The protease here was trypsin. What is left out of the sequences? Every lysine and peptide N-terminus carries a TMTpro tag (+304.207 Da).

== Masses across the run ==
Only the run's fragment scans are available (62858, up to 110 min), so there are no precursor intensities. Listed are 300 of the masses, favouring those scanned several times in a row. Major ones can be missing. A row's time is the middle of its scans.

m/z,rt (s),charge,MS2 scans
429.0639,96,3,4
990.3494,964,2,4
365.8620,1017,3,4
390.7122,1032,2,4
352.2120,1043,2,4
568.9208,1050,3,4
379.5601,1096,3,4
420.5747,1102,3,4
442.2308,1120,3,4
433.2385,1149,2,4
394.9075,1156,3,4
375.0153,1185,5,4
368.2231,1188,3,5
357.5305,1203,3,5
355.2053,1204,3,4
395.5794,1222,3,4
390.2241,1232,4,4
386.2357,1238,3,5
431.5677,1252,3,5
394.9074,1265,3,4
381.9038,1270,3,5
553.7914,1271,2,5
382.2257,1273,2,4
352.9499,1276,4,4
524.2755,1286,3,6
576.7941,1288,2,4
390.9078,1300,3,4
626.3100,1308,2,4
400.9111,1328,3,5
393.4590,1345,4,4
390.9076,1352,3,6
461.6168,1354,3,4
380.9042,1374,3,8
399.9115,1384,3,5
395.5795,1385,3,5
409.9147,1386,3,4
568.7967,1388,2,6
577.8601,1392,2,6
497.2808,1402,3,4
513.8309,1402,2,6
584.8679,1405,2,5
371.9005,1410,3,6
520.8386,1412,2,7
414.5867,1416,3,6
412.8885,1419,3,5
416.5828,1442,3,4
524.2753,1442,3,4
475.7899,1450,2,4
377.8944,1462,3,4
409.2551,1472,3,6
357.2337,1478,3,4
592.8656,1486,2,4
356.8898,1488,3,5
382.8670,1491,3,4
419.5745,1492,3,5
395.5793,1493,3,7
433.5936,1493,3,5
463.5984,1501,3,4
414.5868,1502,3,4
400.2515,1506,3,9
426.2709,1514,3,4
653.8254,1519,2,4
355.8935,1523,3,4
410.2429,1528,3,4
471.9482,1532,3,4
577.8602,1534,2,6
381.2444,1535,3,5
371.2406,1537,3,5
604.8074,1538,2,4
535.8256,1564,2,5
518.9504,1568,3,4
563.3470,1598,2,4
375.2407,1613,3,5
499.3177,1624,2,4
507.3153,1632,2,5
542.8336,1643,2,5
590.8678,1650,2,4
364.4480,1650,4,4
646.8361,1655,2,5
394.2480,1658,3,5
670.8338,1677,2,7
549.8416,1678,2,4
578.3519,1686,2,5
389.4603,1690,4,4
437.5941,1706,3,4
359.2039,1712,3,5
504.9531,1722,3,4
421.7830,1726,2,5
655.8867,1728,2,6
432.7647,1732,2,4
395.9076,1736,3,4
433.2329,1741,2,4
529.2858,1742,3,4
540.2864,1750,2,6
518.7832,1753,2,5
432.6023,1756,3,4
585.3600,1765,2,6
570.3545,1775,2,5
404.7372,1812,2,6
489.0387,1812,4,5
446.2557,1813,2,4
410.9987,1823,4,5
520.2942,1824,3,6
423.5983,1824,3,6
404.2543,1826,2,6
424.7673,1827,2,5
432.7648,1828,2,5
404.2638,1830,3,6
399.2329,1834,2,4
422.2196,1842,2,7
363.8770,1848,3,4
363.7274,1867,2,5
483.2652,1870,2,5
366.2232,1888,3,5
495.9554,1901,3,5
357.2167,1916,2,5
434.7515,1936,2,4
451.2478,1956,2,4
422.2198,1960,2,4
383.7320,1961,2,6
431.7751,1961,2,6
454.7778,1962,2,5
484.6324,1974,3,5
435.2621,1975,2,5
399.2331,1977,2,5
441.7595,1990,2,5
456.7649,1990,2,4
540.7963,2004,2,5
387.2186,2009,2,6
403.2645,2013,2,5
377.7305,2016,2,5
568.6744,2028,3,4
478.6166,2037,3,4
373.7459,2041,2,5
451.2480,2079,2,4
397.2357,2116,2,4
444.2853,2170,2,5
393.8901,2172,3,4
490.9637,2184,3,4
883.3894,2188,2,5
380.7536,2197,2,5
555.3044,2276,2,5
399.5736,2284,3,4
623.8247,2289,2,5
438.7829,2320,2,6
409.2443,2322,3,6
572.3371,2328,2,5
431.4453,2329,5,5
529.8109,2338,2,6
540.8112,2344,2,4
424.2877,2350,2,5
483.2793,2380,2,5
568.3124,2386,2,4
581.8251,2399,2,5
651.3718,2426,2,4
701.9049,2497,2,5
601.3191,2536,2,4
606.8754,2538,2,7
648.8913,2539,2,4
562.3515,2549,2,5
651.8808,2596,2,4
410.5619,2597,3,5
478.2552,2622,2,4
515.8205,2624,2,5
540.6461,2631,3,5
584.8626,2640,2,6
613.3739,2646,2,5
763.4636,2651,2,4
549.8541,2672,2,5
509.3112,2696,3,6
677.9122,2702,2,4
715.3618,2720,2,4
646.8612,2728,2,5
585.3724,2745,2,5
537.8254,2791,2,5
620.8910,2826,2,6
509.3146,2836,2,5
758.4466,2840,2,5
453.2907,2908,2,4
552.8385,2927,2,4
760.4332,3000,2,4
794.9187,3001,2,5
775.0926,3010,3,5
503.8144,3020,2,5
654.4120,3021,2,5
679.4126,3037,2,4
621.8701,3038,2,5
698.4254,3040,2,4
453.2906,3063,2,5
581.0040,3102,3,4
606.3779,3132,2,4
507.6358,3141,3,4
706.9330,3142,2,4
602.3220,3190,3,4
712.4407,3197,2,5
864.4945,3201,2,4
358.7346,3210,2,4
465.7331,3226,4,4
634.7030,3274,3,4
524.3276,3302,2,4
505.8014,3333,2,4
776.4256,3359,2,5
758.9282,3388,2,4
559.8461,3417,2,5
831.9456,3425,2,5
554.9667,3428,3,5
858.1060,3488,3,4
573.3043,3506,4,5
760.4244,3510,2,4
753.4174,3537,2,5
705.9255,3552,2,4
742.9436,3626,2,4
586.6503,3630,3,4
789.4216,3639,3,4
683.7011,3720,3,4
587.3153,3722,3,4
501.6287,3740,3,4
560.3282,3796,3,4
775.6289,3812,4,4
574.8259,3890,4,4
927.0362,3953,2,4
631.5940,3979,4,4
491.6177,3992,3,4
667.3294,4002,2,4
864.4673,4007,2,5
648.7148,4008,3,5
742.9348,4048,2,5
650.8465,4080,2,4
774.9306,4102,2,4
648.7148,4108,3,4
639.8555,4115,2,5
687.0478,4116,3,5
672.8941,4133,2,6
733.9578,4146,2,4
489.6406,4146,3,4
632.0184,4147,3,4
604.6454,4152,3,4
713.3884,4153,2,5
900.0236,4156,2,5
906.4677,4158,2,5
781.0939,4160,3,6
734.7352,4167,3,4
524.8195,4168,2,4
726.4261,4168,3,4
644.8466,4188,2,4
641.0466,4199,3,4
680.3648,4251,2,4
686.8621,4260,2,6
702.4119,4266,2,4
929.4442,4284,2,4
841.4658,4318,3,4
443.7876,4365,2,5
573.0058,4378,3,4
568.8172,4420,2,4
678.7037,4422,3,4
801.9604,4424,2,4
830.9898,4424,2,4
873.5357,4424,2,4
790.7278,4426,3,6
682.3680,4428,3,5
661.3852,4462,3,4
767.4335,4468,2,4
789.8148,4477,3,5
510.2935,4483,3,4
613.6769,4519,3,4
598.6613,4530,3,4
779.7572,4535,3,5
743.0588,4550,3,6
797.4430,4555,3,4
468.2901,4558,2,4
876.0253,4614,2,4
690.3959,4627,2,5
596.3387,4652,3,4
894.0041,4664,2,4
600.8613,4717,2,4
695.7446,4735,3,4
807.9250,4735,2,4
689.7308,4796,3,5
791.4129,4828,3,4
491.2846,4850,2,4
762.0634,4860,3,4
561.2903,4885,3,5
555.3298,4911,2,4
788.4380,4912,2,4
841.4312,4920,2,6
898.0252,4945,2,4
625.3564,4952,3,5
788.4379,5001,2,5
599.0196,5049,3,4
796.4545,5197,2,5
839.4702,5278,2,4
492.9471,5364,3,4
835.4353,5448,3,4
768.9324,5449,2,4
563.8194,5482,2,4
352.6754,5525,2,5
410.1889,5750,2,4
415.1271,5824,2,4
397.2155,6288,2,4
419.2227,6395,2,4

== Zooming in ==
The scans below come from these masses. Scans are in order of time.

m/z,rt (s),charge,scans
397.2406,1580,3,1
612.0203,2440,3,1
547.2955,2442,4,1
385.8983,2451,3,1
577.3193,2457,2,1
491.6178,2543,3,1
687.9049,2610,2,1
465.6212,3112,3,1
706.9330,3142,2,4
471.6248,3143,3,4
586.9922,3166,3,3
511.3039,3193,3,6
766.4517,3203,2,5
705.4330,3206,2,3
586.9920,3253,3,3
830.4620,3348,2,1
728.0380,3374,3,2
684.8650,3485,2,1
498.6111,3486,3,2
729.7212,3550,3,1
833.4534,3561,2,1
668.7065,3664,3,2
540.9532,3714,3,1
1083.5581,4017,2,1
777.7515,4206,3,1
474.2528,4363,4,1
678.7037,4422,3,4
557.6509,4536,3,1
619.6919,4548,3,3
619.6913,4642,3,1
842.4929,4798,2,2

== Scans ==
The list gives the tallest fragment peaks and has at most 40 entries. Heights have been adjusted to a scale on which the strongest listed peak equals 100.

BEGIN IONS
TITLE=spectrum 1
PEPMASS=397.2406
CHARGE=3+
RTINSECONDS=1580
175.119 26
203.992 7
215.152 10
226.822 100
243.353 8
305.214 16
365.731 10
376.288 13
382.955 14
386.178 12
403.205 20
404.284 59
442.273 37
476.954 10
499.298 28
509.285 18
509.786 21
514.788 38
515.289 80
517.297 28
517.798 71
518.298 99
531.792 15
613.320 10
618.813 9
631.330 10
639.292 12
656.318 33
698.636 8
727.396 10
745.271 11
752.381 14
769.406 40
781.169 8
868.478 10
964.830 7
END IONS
Candidate peptides: unidentified

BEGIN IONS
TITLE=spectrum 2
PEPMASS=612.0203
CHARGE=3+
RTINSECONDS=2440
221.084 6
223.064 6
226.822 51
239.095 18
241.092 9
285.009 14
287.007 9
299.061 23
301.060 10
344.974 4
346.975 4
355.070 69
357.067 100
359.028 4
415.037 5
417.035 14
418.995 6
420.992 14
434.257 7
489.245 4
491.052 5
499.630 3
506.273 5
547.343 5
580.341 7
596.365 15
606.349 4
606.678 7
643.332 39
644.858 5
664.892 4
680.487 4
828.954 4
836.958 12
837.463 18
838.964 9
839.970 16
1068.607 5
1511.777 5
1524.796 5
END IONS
Candidate peptides:
* EIPKDHPAYR: 0.90
Fragment assignments: 434.257 b(1); 489.245 y(4)-NH3; 506.273 y(4); 547.343 b(2); 596.365 b(5)^2; 606.349 parent-NH3^3; 606.678 parent-NH3^3 13C; 643.332 y(5); 664.892 b(6)^2

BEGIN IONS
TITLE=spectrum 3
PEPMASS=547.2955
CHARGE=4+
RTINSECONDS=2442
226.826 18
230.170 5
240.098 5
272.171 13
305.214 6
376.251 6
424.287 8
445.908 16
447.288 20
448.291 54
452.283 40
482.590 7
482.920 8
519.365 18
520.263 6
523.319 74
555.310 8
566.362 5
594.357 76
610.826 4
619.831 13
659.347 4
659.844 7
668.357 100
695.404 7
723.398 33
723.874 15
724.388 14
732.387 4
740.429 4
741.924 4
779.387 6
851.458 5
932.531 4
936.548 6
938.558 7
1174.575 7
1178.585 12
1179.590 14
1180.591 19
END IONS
Candidate peptides:
* FAAEQPENGKN[-17.0265]HPR: 0.35
* FAAEQPEN[-17.0265]GKNHPR: 0.35
Same sequence; the site is what is uncertain.
Fragment assignments for the first candidate: 272.171 y(2); 305.214 intact tag; 424.287 a(1); 445.908 y(9)^3; 452.283 b(1); 523.319 b(2); 555.310 y(7)^2; 566.362 a(3); 594.357 b(3); 610.826 y(8)-H2O^2; 619.831 y(8)^2; 659.347 y(9)-H2O^2; 659.844 y(9)-NH3^2; 668.357 y(9)^2; 695.404 a(4); 723.398 b(4); 723.874 y(10)-NH3^2; 732.387 y(10)^2; 851.458 b(5); 1174.575 b(8)-NH3

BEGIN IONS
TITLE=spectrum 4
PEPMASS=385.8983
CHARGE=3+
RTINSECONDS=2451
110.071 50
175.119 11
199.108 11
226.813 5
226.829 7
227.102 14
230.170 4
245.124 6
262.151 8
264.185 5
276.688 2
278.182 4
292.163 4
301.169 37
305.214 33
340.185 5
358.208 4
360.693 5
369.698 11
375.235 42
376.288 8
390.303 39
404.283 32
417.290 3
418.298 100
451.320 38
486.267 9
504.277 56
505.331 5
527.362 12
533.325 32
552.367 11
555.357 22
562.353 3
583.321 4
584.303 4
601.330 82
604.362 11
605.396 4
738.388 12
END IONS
Candidate peptides:
* IHPELSR: 0.99
Fragment assignments: 110.071 immonium H; 175.119 y(1); 199.108 int. PE-CO; 227.102 int. PE; 245.124 y(2)-NH3; 262.151 y(2); 278.182 b(2)^2; 292.163 y(5)-H2O^2; 301.169 y(5)^2; 305.214 intact tag; 340.185 int. PEL; 358.208 y(3)-NH3; 360.693 y(6)-H2O^2; 369.698 y(6)^2; 375.235 y(3); 390.303 a(1); 418.298 b(1); 486.267 y(4)-H2O; 504.277 y(4); 527.362 a(2); 555.357 b(2); 583.321 y(5)-H2O; 584.303 y(5)-NH3; 601.330 y(5); 738.388 y(6)

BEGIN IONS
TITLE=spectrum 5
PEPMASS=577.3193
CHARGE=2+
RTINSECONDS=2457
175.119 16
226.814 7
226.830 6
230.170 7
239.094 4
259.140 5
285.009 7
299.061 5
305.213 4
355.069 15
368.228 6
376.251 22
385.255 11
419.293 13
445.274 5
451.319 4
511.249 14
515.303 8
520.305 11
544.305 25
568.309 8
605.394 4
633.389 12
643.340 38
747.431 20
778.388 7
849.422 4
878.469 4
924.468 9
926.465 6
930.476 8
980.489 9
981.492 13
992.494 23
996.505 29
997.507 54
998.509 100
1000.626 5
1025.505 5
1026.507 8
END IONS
Candidate peptides:
* ASGINMTR: 0.99
Fragment assignments: 175.119 y(1); 259.140 y(2)-NH3; 305.213 intact tag; 376.251 b(1); 445.274 b(2)-H2O; 520.305 b(3); 568.309 parent-H2O^2; 605.394 a(4); 633.389 b(4); 747.431 b(5); 778.388 y(7); 878.469 b(6)

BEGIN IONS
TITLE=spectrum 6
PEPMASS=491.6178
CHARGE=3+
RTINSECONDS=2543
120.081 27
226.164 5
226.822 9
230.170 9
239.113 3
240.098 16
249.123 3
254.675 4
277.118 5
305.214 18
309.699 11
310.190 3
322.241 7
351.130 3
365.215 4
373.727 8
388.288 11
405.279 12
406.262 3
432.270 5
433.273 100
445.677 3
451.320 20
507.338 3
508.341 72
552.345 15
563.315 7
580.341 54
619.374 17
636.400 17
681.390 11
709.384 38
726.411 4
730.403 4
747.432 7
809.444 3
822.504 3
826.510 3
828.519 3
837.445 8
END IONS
Candidate peptides:
* QFEQQGK: 0.98
Fragment assignments: 120.081 immonium F; 226.164 y(1)^2; 249.123 int. FE-CO; 254.675 y(2)^2; 277.118 int. FE; 305.214 intact tag; 310.190 y(3)-NH3^2; 405.279 a(1); 433.273 b(1); 451.320 y(1); 508.341 y(2); 552.345 a(2); 563.315 b(2)-NH3; 580.341 b(2); 619.374 y(3)-NH3; 636.400 y(3); 681.390 a(3); 709.384 b(3); 747.432 y(4)-NH3; 809.444 a(4); 837.445 b(4)

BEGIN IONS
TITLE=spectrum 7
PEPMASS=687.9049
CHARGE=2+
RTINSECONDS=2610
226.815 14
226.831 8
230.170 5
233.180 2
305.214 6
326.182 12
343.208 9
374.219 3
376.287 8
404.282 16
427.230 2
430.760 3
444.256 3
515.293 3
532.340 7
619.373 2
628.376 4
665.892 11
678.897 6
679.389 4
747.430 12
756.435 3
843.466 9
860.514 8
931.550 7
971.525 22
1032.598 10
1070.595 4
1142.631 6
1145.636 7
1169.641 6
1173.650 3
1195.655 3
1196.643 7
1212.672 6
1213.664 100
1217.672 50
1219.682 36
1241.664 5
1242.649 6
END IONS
Candidate peptides:
* VQSQLATPAR: 0.99
Fragment assignments: 305.214 intact tag; 326.182 y(3)-NH3; 343.208 y(3); 376.287 a(1); 404.282 b(1); 427.230 y(4)-NH3; 444.256 y(4); 515.293 y(5); 532.340 b(2); 619.373 b(3); 628.376 y(6); 678.897 parent-H2O^2; 679.389 parent-NH3^2; 747.430 b(4); 756.435 y(7); 843.466 y(8); 860.514 b(5); 931.550 b(6); 971.525 y(9); 1032.598 b(7)

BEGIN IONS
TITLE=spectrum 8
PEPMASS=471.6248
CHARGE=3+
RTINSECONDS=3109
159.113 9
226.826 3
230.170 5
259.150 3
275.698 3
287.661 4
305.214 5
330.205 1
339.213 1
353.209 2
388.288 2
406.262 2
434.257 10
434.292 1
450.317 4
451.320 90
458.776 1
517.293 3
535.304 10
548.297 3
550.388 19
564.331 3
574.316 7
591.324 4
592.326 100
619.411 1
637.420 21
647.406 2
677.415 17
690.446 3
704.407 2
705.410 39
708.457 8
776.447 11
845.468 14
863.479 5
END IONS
Candidate peptides:
* ETGIASVK: 0.99
Fragment assignments: 275.698 y(2)^2; 305.214 intact tag; 406.262 a(1); 434.257 b(1); 434.292 y(1)-NH3; 451.320 y(1); 517.293 b(2)-H2O; 535.304 b(2); 550.388 y(2); 564.331 a(3); 574.316 b(3)-H2O; 592.326 b(3); 619.411 y(3)-H2O; 637.420 y(3); 677.415 a(4); 690.446 y(4)-H2O; 705.410 b(4); 708.457 y(4); 776.447 b(5); 845.468 b(6)-H2O; 863.479 b(6)

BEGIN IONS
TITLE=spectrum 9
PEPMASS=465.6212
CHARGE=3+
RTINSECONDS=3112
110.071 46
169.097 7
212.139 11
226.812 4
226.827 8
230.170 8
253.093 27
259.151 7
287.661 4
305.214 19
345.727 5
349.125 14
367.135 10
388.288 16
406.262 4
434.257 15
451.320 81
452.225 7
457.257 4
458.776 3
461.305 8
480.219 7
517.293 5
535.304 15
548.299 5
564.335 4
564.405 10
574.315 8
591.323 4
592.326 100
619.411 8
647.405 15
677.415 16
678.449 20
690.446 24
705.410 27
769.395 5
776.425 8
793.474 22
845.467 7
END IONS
Against scan 8, the neutral mass is about 18.01 Da lighter. Shared peaks include scan 8's b(1), b(2), b(3), b(4) and y(1). Shifted by that mass: that scan's b(6) to 845.467, y(3) to 619.411, y(4) to 690.446.
Candidate peptides:
* ETGIAS[-18.0106]VK: 0.85
Fragment assignments: 169.097 int. S[-18.0106]V; 305.214 intact tag; 345.727 y(4)^2; 406.262 a(1); 434.257 b(1); 451.320 y(1); 517.293 b(2)-H2O; 535.304 b(2); 564.335 a(3); 574.315 b(3)-H2O; 592.326 b(3); 619.411 y(3); 677.415 a(4); 690.446 y(4); 705.410 b(4); 845.467 b(6)

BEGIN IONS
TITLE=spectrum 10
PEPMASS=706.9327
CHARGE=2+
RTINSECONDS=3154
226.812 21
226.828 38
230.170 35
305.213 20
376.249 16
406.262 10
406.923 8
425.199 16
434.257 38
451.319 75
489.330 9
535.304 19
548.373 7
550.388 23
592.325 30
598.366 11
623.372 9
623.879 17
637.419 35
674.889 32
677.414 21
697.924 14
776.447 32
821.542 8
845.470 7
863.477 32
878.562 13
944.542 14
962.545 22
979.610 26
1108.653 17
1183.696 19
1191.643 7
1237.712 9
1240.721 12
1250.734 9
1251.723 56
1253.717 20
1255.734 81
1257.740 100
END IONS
Same neutral mass as scan 8, in a different charge state. Shared peaks include that scan's b(1), b(2), b(3), b(5), b(6), y(1), y(2) and y(3).
Candidate peptides:
* ETGIASVK: 0.99
Fragment assignments: 305.213 intact tag; 406.262 a(1); 434.257 b(1); 451.319 y(1); 535.304 b(2); 550.388 y(2); 592.325 b(3); 637.419 y(3); 697.924 parent-H2O^2; 776.447 b(5); 821.542 y(5); 845.470 b(6)-H2O; 863.477 b(6); 878.562 y(6); 944.542 b(7)-H2O; 962.545 b(7); 979.610 y(7)

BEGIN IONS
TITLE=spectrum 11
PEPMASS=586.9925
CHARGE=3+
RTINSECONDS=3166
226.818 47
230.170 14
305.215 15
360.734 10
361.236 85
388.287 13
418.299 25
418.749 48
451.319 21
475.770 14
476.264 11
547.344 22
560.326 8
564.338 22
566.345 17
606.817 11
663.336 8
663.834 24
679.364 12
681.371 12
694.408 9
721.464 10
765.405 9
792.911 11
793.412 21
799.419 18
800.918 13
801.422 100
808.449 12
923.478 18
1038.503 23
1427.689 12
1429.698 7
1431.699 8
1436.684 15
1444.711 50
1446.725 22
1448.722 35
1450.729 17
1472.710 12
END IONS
Candidate peptides:
* LEFNN[+0.9840]DNRK: 0.98
Fragment assignments: 305.215 intact tag; 361.236 y(3)^2; 418.299 b(1); 418.749 y(4)^2; 451.319 y(1); 476.264 y(5)^2; 547.344 b(2); 606.817 y(7)^2; 694.408 b(3); 721.464 y(3); 808.449 b(4); 923.478 b(5); 1038.503 b(6)

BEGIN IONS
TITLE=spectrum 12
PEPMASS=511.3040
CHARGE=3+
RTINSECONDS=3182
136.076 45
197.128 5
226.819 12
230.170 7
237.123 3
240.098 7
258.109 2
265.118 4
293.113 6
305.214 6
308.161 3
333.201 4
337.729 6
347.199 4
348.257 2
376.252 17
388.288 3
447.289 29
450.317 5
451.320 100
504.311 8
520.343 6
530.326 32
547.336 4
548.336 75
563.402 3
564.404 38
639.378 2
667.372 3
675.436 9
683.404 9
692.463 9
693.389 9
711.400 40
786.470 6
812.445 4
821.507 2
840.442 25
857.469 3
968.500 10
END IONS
Candidate peptides:
* AATYEQIK: 0.99
Fragment assignments: 136.076 immonium Y; 237.123 int. TY-CO; 240.098 int. EQ-H2O; 258.109 int. EQ; 265.118 int. TY; 293.113 int. YE; 305.214 intact tag; 348.257 a(1); 376.252 b(1); 447.289 b(2); 451.320 y(1); 520.343 a(3); 530.326 b(3)-H2O; 548.336 b(3); 564.404 y(2); 675.436 y(3)-NH3; 683.404 a(4); 692.463 y(3); 693.389 b(4)-H2O; 711.400 b(4); 812.445 a(5); 821.507 y(4); 840.442 b(5); 968.500 b(6)

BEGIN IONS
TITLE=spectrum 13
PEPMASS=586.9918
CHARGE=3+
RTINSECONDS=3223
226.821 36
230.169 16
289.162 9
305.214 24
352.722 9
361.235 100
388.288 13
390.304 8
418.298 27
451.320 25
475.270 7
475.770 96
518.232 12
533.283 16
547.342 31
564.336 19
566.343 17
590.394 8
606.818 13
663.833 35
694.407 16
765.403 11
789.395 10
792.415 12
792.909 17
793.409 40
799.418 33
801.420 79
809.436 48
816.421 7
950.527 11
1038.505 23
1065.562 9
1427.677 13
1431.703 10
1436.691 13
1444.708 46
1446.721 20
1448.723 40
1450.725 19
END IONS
Same precursor as scan 11. A modification may sit on another residue here, which would move the fragments between the two sites. Shared peaks include scan 11's b(1), b(2), b(3), b(6), y(1), y(3)^2 and y(7)^2.
Candidate peptides:
* LEFN[+0.9840]NDNRK: 0.99
Fragment assignments: 305.214 intact tag; 352.722 y(3)-NH3^2; 361.235 y(3)^2; 390.304 a(1); 418.298 b(1); 451.320 y(1); 475.770 y(5)^2; 533.283 y(6)^2; 547.342 b(2); 590.394 y(2)-NH3; 606.818 y(7)^2; 694.407 b(3); 792.415 b(4)-NH3; 809.436 b(4); 950.527 y(5); 1038.505 b(6); 1065.562 y(6)

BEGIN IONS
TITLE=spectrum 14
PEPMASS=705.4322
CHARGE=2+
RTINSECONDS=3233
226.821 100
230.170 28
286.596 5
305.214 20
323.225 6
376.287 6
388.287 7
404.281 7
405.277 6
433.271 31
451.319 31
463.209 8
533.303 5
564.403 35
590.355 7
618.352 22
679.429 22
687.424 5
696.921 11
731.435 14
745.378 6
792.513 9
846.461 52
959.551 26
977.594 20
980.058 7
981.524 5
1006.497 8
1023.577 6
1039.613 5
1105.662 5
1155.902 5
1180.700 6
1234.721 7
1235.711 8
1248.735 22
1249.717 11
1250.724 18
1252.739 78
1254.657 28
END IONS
Candidate peptides:
* QGQIDLK: 0.95
Fragment assignments: 305.214 intact tag; 405.277 a(1); 433.271 b(1); 451.319 y(1); 564.403 y(2); 590.355 a(3); 618.352 b(3); 679.429 y(3); 696.921 parent-NH3^2; 731.435 b(4); 792.513 y(4); 846.461 b(5); 959.551 b(6); 977.594 y(6)

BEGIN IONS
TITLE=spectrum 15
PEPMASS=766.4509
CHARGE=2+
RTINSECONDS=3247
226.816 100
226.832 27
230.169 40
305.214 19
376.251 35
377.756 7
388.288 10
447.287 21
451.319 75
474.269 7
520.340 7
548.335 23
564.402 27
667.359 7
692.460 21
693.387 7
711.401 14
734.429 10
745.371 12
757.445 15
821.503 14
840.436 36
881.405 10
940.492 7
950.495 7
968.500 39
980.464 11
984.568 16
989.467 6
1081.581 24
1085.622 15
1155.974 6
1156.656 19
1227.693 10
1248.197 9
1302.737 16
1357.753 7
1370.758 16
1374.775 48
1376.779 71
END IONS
The same neutral mass as scan 12, at another charge. The peaks in common include that scan's b(3), b(4), b(5), b(6), y(1), y(2), y(3) and y(4).
Candidate peptides:
* AATYEQIK: 0.99
Fragment assignments: 305.214 intact tag; 376.251 b(1); 447.287 b(2); 451.319 y(1); 520.340 a(3); 548.335 b(3); 564.402 y(2); 692.460 y(3); 693.387 b(4)-H2O; 711.401 b(4); 757.445 parent-H2O^2; 821.503 y(4); 840.436 b(5); 950.495 b(6)-H2O; 968.500 b(6); 984.568 y(5); 1081.581 b(7); 1085.622 y(6); 1156.656 y(7)

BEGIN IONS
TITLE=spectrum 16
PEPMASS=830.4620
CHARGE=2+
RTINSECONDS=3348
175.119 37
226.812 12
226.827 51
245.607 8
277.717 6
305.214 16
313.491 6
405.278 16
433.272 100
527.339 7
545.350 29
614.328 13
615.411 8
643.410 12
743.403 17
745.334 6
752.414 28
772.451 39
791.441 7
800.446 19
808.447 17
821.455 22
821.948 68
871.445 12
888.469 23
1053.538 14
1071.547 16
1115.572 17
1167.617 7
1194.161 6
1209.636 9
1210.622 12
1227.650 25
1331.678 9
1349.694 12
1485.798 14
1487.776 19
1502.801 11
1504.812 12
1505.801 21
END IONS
Candidate peptides:
* QPLEPMDITRR: 0.95
Fragment assignments: 175.119 y(1); 305.214 intact tag; 405.278 a(1); 433.272 b(1); 527.339 y(4)-H2O; 545.350 y(4); 614.328 y(10)^2; 615.411 a(3); 643.410 b(3); 743.403 b(10)^2; 772.451 b(4); 821.455 parent-H2O^2; 821.948 parent-NH3^2; 871.445 y(7)-NH3; 888.469 y(7); 1115.572 b(7); 1209.636 y(10)-H2O; 1227.650 y(10); 1485.798 b(10)

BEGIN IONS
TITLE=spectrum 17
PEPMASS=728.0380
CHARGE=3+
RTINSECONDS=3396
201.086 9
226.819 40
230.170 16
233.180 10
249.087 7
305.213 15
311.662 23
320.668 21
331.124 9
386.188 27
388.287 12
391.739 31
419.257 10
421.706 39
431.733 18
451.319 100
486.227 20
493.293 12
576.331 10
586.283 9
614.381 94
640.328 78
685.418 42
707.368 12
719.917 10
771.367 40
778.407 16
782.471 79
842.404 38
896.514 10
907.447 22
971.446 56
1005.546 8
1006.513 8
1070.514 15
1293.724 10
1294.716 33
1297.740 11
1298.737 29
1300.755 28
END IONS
Candidate peptides:
* STM[+15.9949]MAEVTDNPAYK: 0.99
Fragment assignments: 201.086 int. AE; 305.213 intact tag; 331.124 int. TDN; 391.739 y(4)^2; 451.319 y(1); 493.293 b(2); 576.331 b(3)-CH4SO; 614.381 y(2); 640.328 b(3); 685.418 y(3); 707.368 b(4)-CH4SO; 771.367 b(4); 778.407 b(5)-CH4SO; 782.471 y(4); 842.404 b(5); 896.514 y(5); 907.447 b(6)-CH4SO; 971.446 b(6); 1006.513 b(7)-CH4SO; 1070.514 b(7)

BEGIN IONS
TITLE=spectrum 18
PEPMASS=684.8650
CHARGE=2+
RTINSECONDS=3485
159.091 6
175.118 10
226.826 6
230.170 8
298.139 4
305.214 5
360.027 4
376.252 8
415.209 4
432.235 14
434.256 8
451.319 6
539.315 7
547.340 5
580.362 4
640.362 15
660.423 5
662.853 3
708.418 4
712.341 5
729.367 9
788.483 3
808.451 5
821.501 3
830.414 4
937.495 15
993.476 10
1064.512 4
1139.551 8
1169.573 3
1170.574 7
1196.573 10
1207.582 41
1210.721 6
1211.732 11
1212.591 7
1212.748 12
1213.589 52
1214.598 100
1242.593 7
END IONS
Candidate peptides:
* AYTPAEWAR: 0.99
Fragment assignments: 159.091 immonium W; 175.118 y(1); 298.139 int. PAE; 305.214 intact tag; 376.252 b(1); 415.209 y(3)-NH3; 432.235 y(3); 539.315 b(2); 640.362 b(3); 712.341 y(6)-NH3; 729.367 y(6); 808.451 b(5); 830.414 y(7); 937.495 b(6); 993.476 y(8)

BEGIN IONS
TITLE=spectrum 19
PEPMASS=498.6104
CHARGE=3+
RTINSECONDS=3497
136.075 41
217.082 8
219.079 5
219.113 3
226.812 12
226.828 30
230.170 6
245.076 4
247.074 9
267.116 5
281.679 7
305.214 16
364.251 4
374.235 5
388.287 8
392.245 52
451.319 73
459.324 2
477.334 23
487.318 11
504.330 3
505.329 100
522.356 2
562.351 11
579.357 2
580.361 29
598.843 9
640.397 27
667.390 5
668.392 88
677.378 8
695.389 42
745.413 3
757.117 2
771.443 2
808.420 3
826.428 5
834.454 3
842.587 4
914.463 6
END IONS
Candidate peptides:
* SLYMDEK: 0.99
Fragment assignments: 136.075 immonium Y; 217.082 int. DE-CO; 219.079 int. MD-CO; 245.076 int. DE; 247.074 int. MD; 281.679 y(2)-H2O^2; 305.214 intact tag; 364.251 a(1); 392.245 b(1); 451.319 y(1); 477.334 a(2); 487.318 b(2)-H2O; 505.329 b(2); 562.351 y(2)-H2O; 580.361 y(2); 640.397 a(3); 668.392 b(3); 677.378 y(3)-H2O; 695.389 y(3); 808.420 y(4)-H2O; 826.428 y(4); 914.463 b(5)

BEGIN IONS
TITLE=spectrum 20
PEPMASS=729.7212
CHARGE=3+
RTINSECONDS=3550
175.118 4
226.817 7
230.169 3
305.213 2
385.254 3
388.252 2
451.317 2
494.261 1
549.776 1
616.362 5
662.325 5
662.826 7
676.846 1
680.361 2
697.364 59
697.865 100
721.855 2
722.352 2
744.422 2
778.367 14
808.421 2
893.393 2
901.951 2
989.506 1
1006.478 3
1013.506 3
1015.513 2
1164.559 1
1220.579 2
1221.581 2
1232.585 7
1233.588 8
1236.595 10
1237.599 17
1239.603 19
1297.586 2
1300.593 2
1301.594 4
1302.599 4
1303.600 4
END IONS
Candidate peptides:
* YKDEFGMAHDIPR: 0.60
Fragment assignments: 175.118 y(1); 305.213 intact tag; 385.254 y(3); 901.951 b(10)^2
Probable co-eluting peptide: M[+15.9949]LDAGMNVMR [z=2] - 680.361 b(3); 778.367 y(7); 808.421 b(5); 893.393 y(8); 1006.478 y(9)

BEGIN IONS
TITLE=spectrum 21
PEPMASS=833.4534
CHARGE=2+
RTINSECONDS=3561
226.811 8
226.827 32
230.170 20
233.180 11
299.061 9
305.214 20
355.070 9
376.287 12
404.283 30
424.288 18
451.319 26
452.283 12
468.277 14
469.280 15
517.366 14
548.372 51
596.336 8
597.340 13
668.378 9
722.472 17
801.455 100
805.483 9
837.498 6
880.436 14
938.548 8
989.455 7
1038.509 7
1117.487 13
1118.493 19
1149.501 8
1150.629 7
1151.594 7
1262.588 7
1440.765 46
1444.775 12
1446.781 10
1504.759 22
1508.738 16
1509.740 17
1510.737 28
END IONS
Candidate peptides:
* FM[+15.9949]ETDASLK: 0.90
Fragment assignments: 305.214 intact tag; 424.288 a(1); 451.319 y(1); 452.283 b(1); 722.472 y(4); 801.455 parent-CH4SO^2; 837.498 y(5); 880.436 b(5)-CH4SO; 938.548 y(6); 1038.509 b(7)-CH4SO; 1150.629 y(8)-CH4SO; 1151.594 b(8)-CH4SO

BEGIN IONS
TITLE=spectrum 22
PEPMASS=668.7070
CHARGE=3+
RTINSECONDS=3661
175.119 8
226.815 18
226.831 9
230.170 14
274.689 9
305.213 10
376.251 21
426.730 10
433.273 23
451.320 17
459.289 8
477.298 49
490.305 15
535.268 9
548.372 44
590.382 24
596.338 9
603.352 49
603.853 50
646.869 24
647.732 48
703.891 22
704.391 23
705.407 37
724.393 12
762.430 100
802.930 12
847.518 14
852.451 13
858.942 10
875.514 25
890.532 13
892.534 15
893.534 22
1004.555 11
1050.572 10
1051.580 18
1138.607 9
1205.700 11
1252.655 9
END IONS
Candidate peptides:
* QYQQVIDNYPK: 0.90
Fragment assignments: 274.689 y(2)^2; 305.213 intact tag; 433.273 b(1); 451.320 y(1); 548.372 y(2); 596.338 b(2); 724.393 b(3); 852.451 b(4)
Probable co-eluting peptide: ATIDGLENM[+15.9949]NSPEMVAAKR [z=4] - 175.119 y(1); 477.298 b(2); 590.382 b(3); 705.407 b(4); 762.430 b(5); 875.514 b(6); 1004.555 b(7); 1205.700 y(8)

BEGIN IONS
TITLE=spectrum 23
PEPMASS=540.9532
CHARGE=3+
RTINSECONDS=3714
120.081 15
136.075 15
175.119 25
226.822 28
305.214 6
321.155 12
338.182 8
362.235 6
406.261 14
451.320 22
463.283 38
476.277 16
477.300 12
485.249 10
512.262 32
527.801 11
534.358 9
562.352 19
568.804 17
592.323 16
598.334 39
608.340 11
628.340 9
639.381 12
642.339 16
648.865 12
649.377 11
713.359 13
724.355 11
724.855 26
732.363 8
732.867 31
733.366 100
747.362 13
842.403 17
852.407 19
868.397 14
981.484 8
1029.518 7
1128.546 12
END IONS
Candidate peptides:
* GNFREDLFYR: 0.99
Fragment assignments: 120.081 immonium F; 136.075 immonium Y; 175.119 y(1); 305.214 intact tag; 321.155 y(2)-NH3; 338.182 y(2); 362.235 b(1); 476.277 b(2); 485.249 y(3); 512.262 b(6)^2; 568.804 b(7)^2; 598.334 y(4); 642.339 b(8)^2; 713.359 y(5); 842.403 y(6); 981.484 y(7)-NH3; 1128.546 y(8)-NH3

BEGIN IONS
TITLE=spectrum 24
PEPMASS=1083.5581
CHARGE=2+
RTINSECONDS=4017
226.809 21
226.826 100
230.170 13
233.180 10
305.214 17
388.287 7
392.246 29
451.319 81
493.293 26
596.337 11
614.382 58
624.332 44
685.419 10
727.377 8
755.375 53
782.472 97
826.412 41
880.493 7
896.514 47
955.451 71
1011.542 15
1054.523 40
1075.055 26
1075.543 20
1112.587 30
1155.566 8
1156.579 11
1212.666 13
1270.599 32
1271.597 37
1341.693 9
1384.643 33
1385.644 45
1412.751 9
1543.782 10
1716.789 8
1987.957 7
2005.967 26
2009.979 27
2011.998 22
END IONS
Relative to scan 17, this peptide measures about 15.99 Da lighter. The peaks in common include that scan's b(2), y(1), y(2), y(3), y(4) and y(5). Shifted by that mass: scan 17's b(3) to 624.332, b(4) to 755.375, b(5) to 826.412, b(6) to 955.451, b(7) to 1054.523.
Candidate peptides:
* STMMAEVTDNPAYK: 0.99
Fragment assignments: 305.214 intact tag; 392.246 b(1); 451.319 y(1); 493.293 b(2); 596.337 a(3); 614.382 y(2); 624.332 b(3); 685.419 y(3); 727.377 a(4); 755.375 b(4); 782.472 y(4); 826.412 b(5); 896.514 y(5); 955.451 b(6); 1011.542 y(6); 1054.523 b(7); 1112.587 y(7); 1155.566 b(8); 1156.579 b(8) 13C; 1270.599 b(9); 1271.597 b(9) 13C; 1384.643 b(10); 1385.644 b(10) 13C

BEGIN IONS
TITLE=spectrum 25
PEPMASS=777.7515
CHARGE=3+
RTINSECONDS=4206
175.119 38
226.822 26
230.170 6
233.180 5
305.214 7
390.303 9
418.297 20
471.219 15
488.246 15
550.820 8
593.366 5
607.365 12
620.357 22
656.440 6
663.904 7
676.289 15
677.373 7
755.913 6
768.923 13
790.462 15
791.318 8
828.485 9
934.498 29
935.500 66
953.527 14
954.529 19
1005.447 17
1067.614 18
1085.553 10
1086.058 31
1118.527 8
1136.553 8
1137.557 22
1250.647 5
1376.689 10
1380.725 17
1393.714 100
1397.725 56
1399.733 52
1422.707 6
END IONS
Candidate peptides:
* IRVPENSLITLDEENER: 0.90
Fragment assignments: 175.119 y(1); 305.214 intact tag; 390.303 a(1); 418.297 b(1); 550.820 b(7)^2; 607.365 b(8)^2; 656.440 b(3)-NH3; 663.904 b(9)^2; 676.289 y(5); 791.318 y(6); 828.485 b(12)^2; 1005.447 y(8); 1118.527 y(9)
Probable co-eluting peptide: LSDGIYLPTDR [z=2] - 488.246 y(4); 620.357 b(3); 677.373 b(4); 790.462 b(5); 934.498 y(8); 953.527 b(6); 1136.553 y(10)

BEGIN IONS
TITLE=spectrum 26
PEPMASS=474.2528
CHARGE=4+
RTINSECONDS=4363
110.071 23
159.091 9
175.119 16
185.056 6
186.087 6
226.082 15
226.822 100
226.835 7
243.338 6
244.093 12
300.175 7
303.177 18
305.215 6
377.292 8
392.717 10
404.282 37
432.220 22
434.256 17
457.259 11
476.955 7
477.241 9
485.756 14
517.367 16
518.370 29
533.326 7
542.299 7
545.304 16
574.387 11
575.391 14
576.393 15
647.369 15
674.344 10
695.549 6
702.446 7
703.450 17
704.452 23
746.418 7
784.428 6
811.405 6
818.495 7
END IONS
Candidate peptides:
* EVNHWLHELEAGR: 0.99
Fragment assignments: 110.071 immonium H; 159.091 immonium W; 175.119 y(1); 303.177 y(3); 305.215 intact tag; 392.717 b(4)^2; 432.220 y(4); 434.256 b(1); 477.241 b(5)-NH3^2; 485.756 b(5)^2; 533.326 b(2); 542.299 b(6)^2; 545.304 y(5); 647.369 b(3); 674.344 y(6); 784.428 b(4); 811.405 y(7)

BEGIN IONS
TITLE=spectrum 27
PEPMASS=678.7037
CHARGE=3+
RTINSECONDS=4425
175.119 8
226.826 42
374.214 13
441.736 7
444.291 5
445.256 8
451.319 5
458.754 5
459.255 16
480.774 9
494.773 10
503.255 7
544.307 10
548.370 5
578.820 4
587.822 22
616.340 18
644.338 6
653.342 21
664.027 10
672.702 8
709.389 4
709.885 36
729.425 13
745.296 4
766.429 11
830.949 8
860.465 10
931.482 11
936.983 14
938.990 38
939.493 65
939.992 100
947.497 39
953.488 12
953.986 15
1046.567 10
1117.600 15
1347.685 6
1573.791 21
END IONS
Candidate peptides:
* RPETEAVSMLLEQAR: 0.99
Fragment assignments: 175.119 y(1); 374.214 y(3); 459.255 b(5)^2; 494.773 b(6)^2; 503.255 y(4); 544.307 b(7)^2; 578.820 b(8)-H2O^2; 587.822 b(8)^2; 616.340 y(5); 644.338 b(9)-H2O^2; 653.342 b(9)^2; 672.702 parent-H2O^3; 709.885 b(10)^2; 729.425 y(6); 766.429 b(11)^2; 830.949 b(12)^2; 860.465 y(7); 947.497 y(8); 1046.567 y(9); 1117.600 y(10); 1347.685 y(12); 1573.791 y(14)

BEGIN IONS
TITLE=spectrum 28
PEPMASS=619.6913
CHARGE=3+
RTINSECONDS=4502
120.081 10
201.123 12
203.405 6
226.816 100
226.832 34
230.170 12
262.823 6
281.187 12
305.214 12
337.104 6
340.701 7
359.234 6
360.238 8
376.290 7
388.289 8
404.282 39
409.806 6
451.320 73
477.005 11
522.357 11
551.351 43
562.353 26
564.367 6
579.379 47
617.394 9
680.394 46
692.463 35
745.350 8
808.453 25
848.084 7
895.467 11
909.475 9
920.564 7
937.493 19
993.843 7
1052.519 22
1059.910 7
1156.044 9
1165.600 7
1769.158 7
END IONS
Candidate peptides:
* VFEQEN[+0.9840]LLQK: 0.99
Fragment assignments: 120.081 immonium F; 305.214 intact tag; 376.290 a(1); 404.282 b(1); 451.320 y(1); 551.351 b(2); 562.353 y(2)-NH3; 579.379 y(2); 680.394 b(3); 692.463 y(3); 808.453 b(4); 920.564 y(5); 937.493 b(5); 1052.519 b(6); 1165.600 b(7)

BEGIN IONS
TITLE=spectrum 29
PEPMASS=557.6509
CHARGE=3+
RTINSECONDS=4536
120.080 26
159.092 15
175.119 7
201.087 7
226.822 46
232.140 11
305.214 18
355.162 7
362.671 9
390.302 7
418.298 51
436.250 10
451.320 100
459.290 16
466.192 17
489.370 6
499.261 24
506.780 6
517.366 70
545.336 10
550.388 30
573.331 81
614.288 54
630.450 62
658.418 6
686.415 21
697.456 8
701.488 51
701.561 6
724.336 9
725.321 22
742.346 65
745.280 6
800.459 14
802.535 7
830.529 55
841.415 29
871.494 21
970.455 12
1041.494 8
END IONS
Candidate peptides:
* IVLAEVQDN[-17.0265]GIGR: 0.70
Fragment assignments: 175.119 y(1); 201.087 int. AE; 232.140 y(2); 305.214 intact tag; 362.671 y(7)-H2O^2; 390.302 a(1); 418.298 b(1); 489.370 a(2); 499.261 y(5); 517.366 b(2); 614.288 y(6); 630.450 b(3); 701.488 b(4); 724.336 y(7)-H2O; 725.321 y(7)-NH3; 742.346 y(7); 802.535 a(5); 830.529 b(5); 841.415 y(8); 970.455 y(9); 1041.494 y(10)

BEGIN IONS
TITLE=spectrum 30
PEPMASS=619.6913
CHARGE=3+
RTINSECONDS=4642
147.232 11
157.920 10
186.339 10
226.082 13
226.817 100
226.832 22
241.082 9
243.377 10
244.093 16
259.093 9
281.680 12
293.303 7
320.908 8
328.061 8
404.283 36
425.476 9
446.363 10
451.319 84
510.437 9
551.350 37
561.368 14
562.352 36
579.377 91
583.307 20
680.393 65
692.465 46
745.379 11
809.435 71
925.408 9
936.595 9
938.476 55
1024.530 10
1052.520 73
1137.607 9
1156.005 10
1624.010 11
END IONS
The same precursor as scan 28, but 2 min later. A modification may sit on another residue here, which would move the fragments between the two sites. Recurring here: scan 28's b(1), b(2), b(3), b(6), y(1), y(2) and y(3).
Candidate peptides:
* VFEQ[+0.9840]ENLLQK: 0.99
Fragment assignments: 226.082 int. EN-H2O; 241.082 int. EQ[+0.9840]-H2O; 244.093 int. EN; 259.093 int. EQ[+0.9840]; 281.680 y(2)-NH3^2; 404.283 b(1); 451.319 y(1); 551.350 b(2); 561.368 y(2)-H2O; 562.352 y(2)-NH3; 579.377 y(2); 680.393 b(3); 692.465 y(3); 809.435 b(4); 938.476 b(5); 1024.530 a(6); 1052.520 b(6)

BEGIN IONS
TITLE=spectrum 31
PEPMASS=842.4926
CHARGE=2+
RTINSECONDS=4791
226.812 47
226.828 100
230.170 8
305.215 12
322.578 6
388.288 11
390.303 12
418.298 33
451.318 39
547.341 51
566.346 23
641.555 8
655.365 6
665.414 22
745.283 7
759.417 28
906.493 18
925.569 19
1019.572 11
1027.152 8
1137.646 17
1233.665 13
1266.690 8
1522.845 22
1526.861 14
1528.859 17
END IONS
Candidate peptides:
* LEPDFIVDK: 0.99
Fragment assignments: 305.215 intact tag; 390.303 a(1); 418.298 b(1); 451.318 y(1); 547.341 b(2); 566.346 y(2); 665.414 y(3); 759.417 b(4); 906.493 b(5); 925.569 y(5); 1019.572 b(6); 1137.646 y(7); 1233.665 b(8); 1266.690 y(8)

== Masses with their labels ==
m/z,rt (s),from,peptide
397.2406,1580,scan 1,unknown
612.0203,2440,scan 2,EIPKDHPAYR
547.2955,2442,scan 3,FAAEQPENGKN[-17.0265]HPR (only a guess)
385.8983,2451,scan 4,IHPELSR
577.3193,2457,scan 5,ASGINMTR
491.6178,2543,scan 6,QFEQQGK
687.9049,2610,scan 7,VQSQLATPAR
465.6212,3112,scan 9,ETGIAS[-18.0106]VK
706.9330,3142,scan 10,ETGIASVK
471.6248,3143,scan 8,ETGIASVK
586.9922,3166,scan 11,LEFNN[+0.9840]DNRK
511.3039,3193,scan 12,AATYEQIK
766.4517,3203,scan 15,AATYEQIK
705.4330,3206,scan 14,QGQIDLK
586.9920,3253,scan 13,LEFN[+0.9840]NDNRK
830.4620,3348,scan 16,QPLEPMDITRR
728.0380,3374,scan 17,STM[+15.9949]MAEVTDNPAYK
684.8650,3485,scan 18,AYTPAEWAR
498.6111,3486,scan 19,SLYMDEK
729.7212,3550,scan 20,YKDEFGMAHDIPR (uncertain)
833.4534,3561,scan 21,FM[+15.9949]ETDASLK
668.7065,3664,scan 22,QYQQVIDNYPK
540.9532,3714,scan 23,GNFREDLFYR
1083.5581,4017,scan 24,STMMAEVTDNPAYK
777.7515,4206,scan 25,IRVPENSLITLDEENER
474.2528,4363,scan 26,EVNHWLHELEAGR
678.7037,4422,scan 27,RPETEAVSMLLEQAR
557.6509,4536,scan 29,IVLAEVQDN[-17.0265]GIGR (uncertain)
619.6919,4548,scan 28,VFEQEN[+0.9840]LLQK
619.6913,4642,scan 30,VFEQ[+0.9840]ENLLQK
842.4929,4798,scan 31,LEPDFIVDK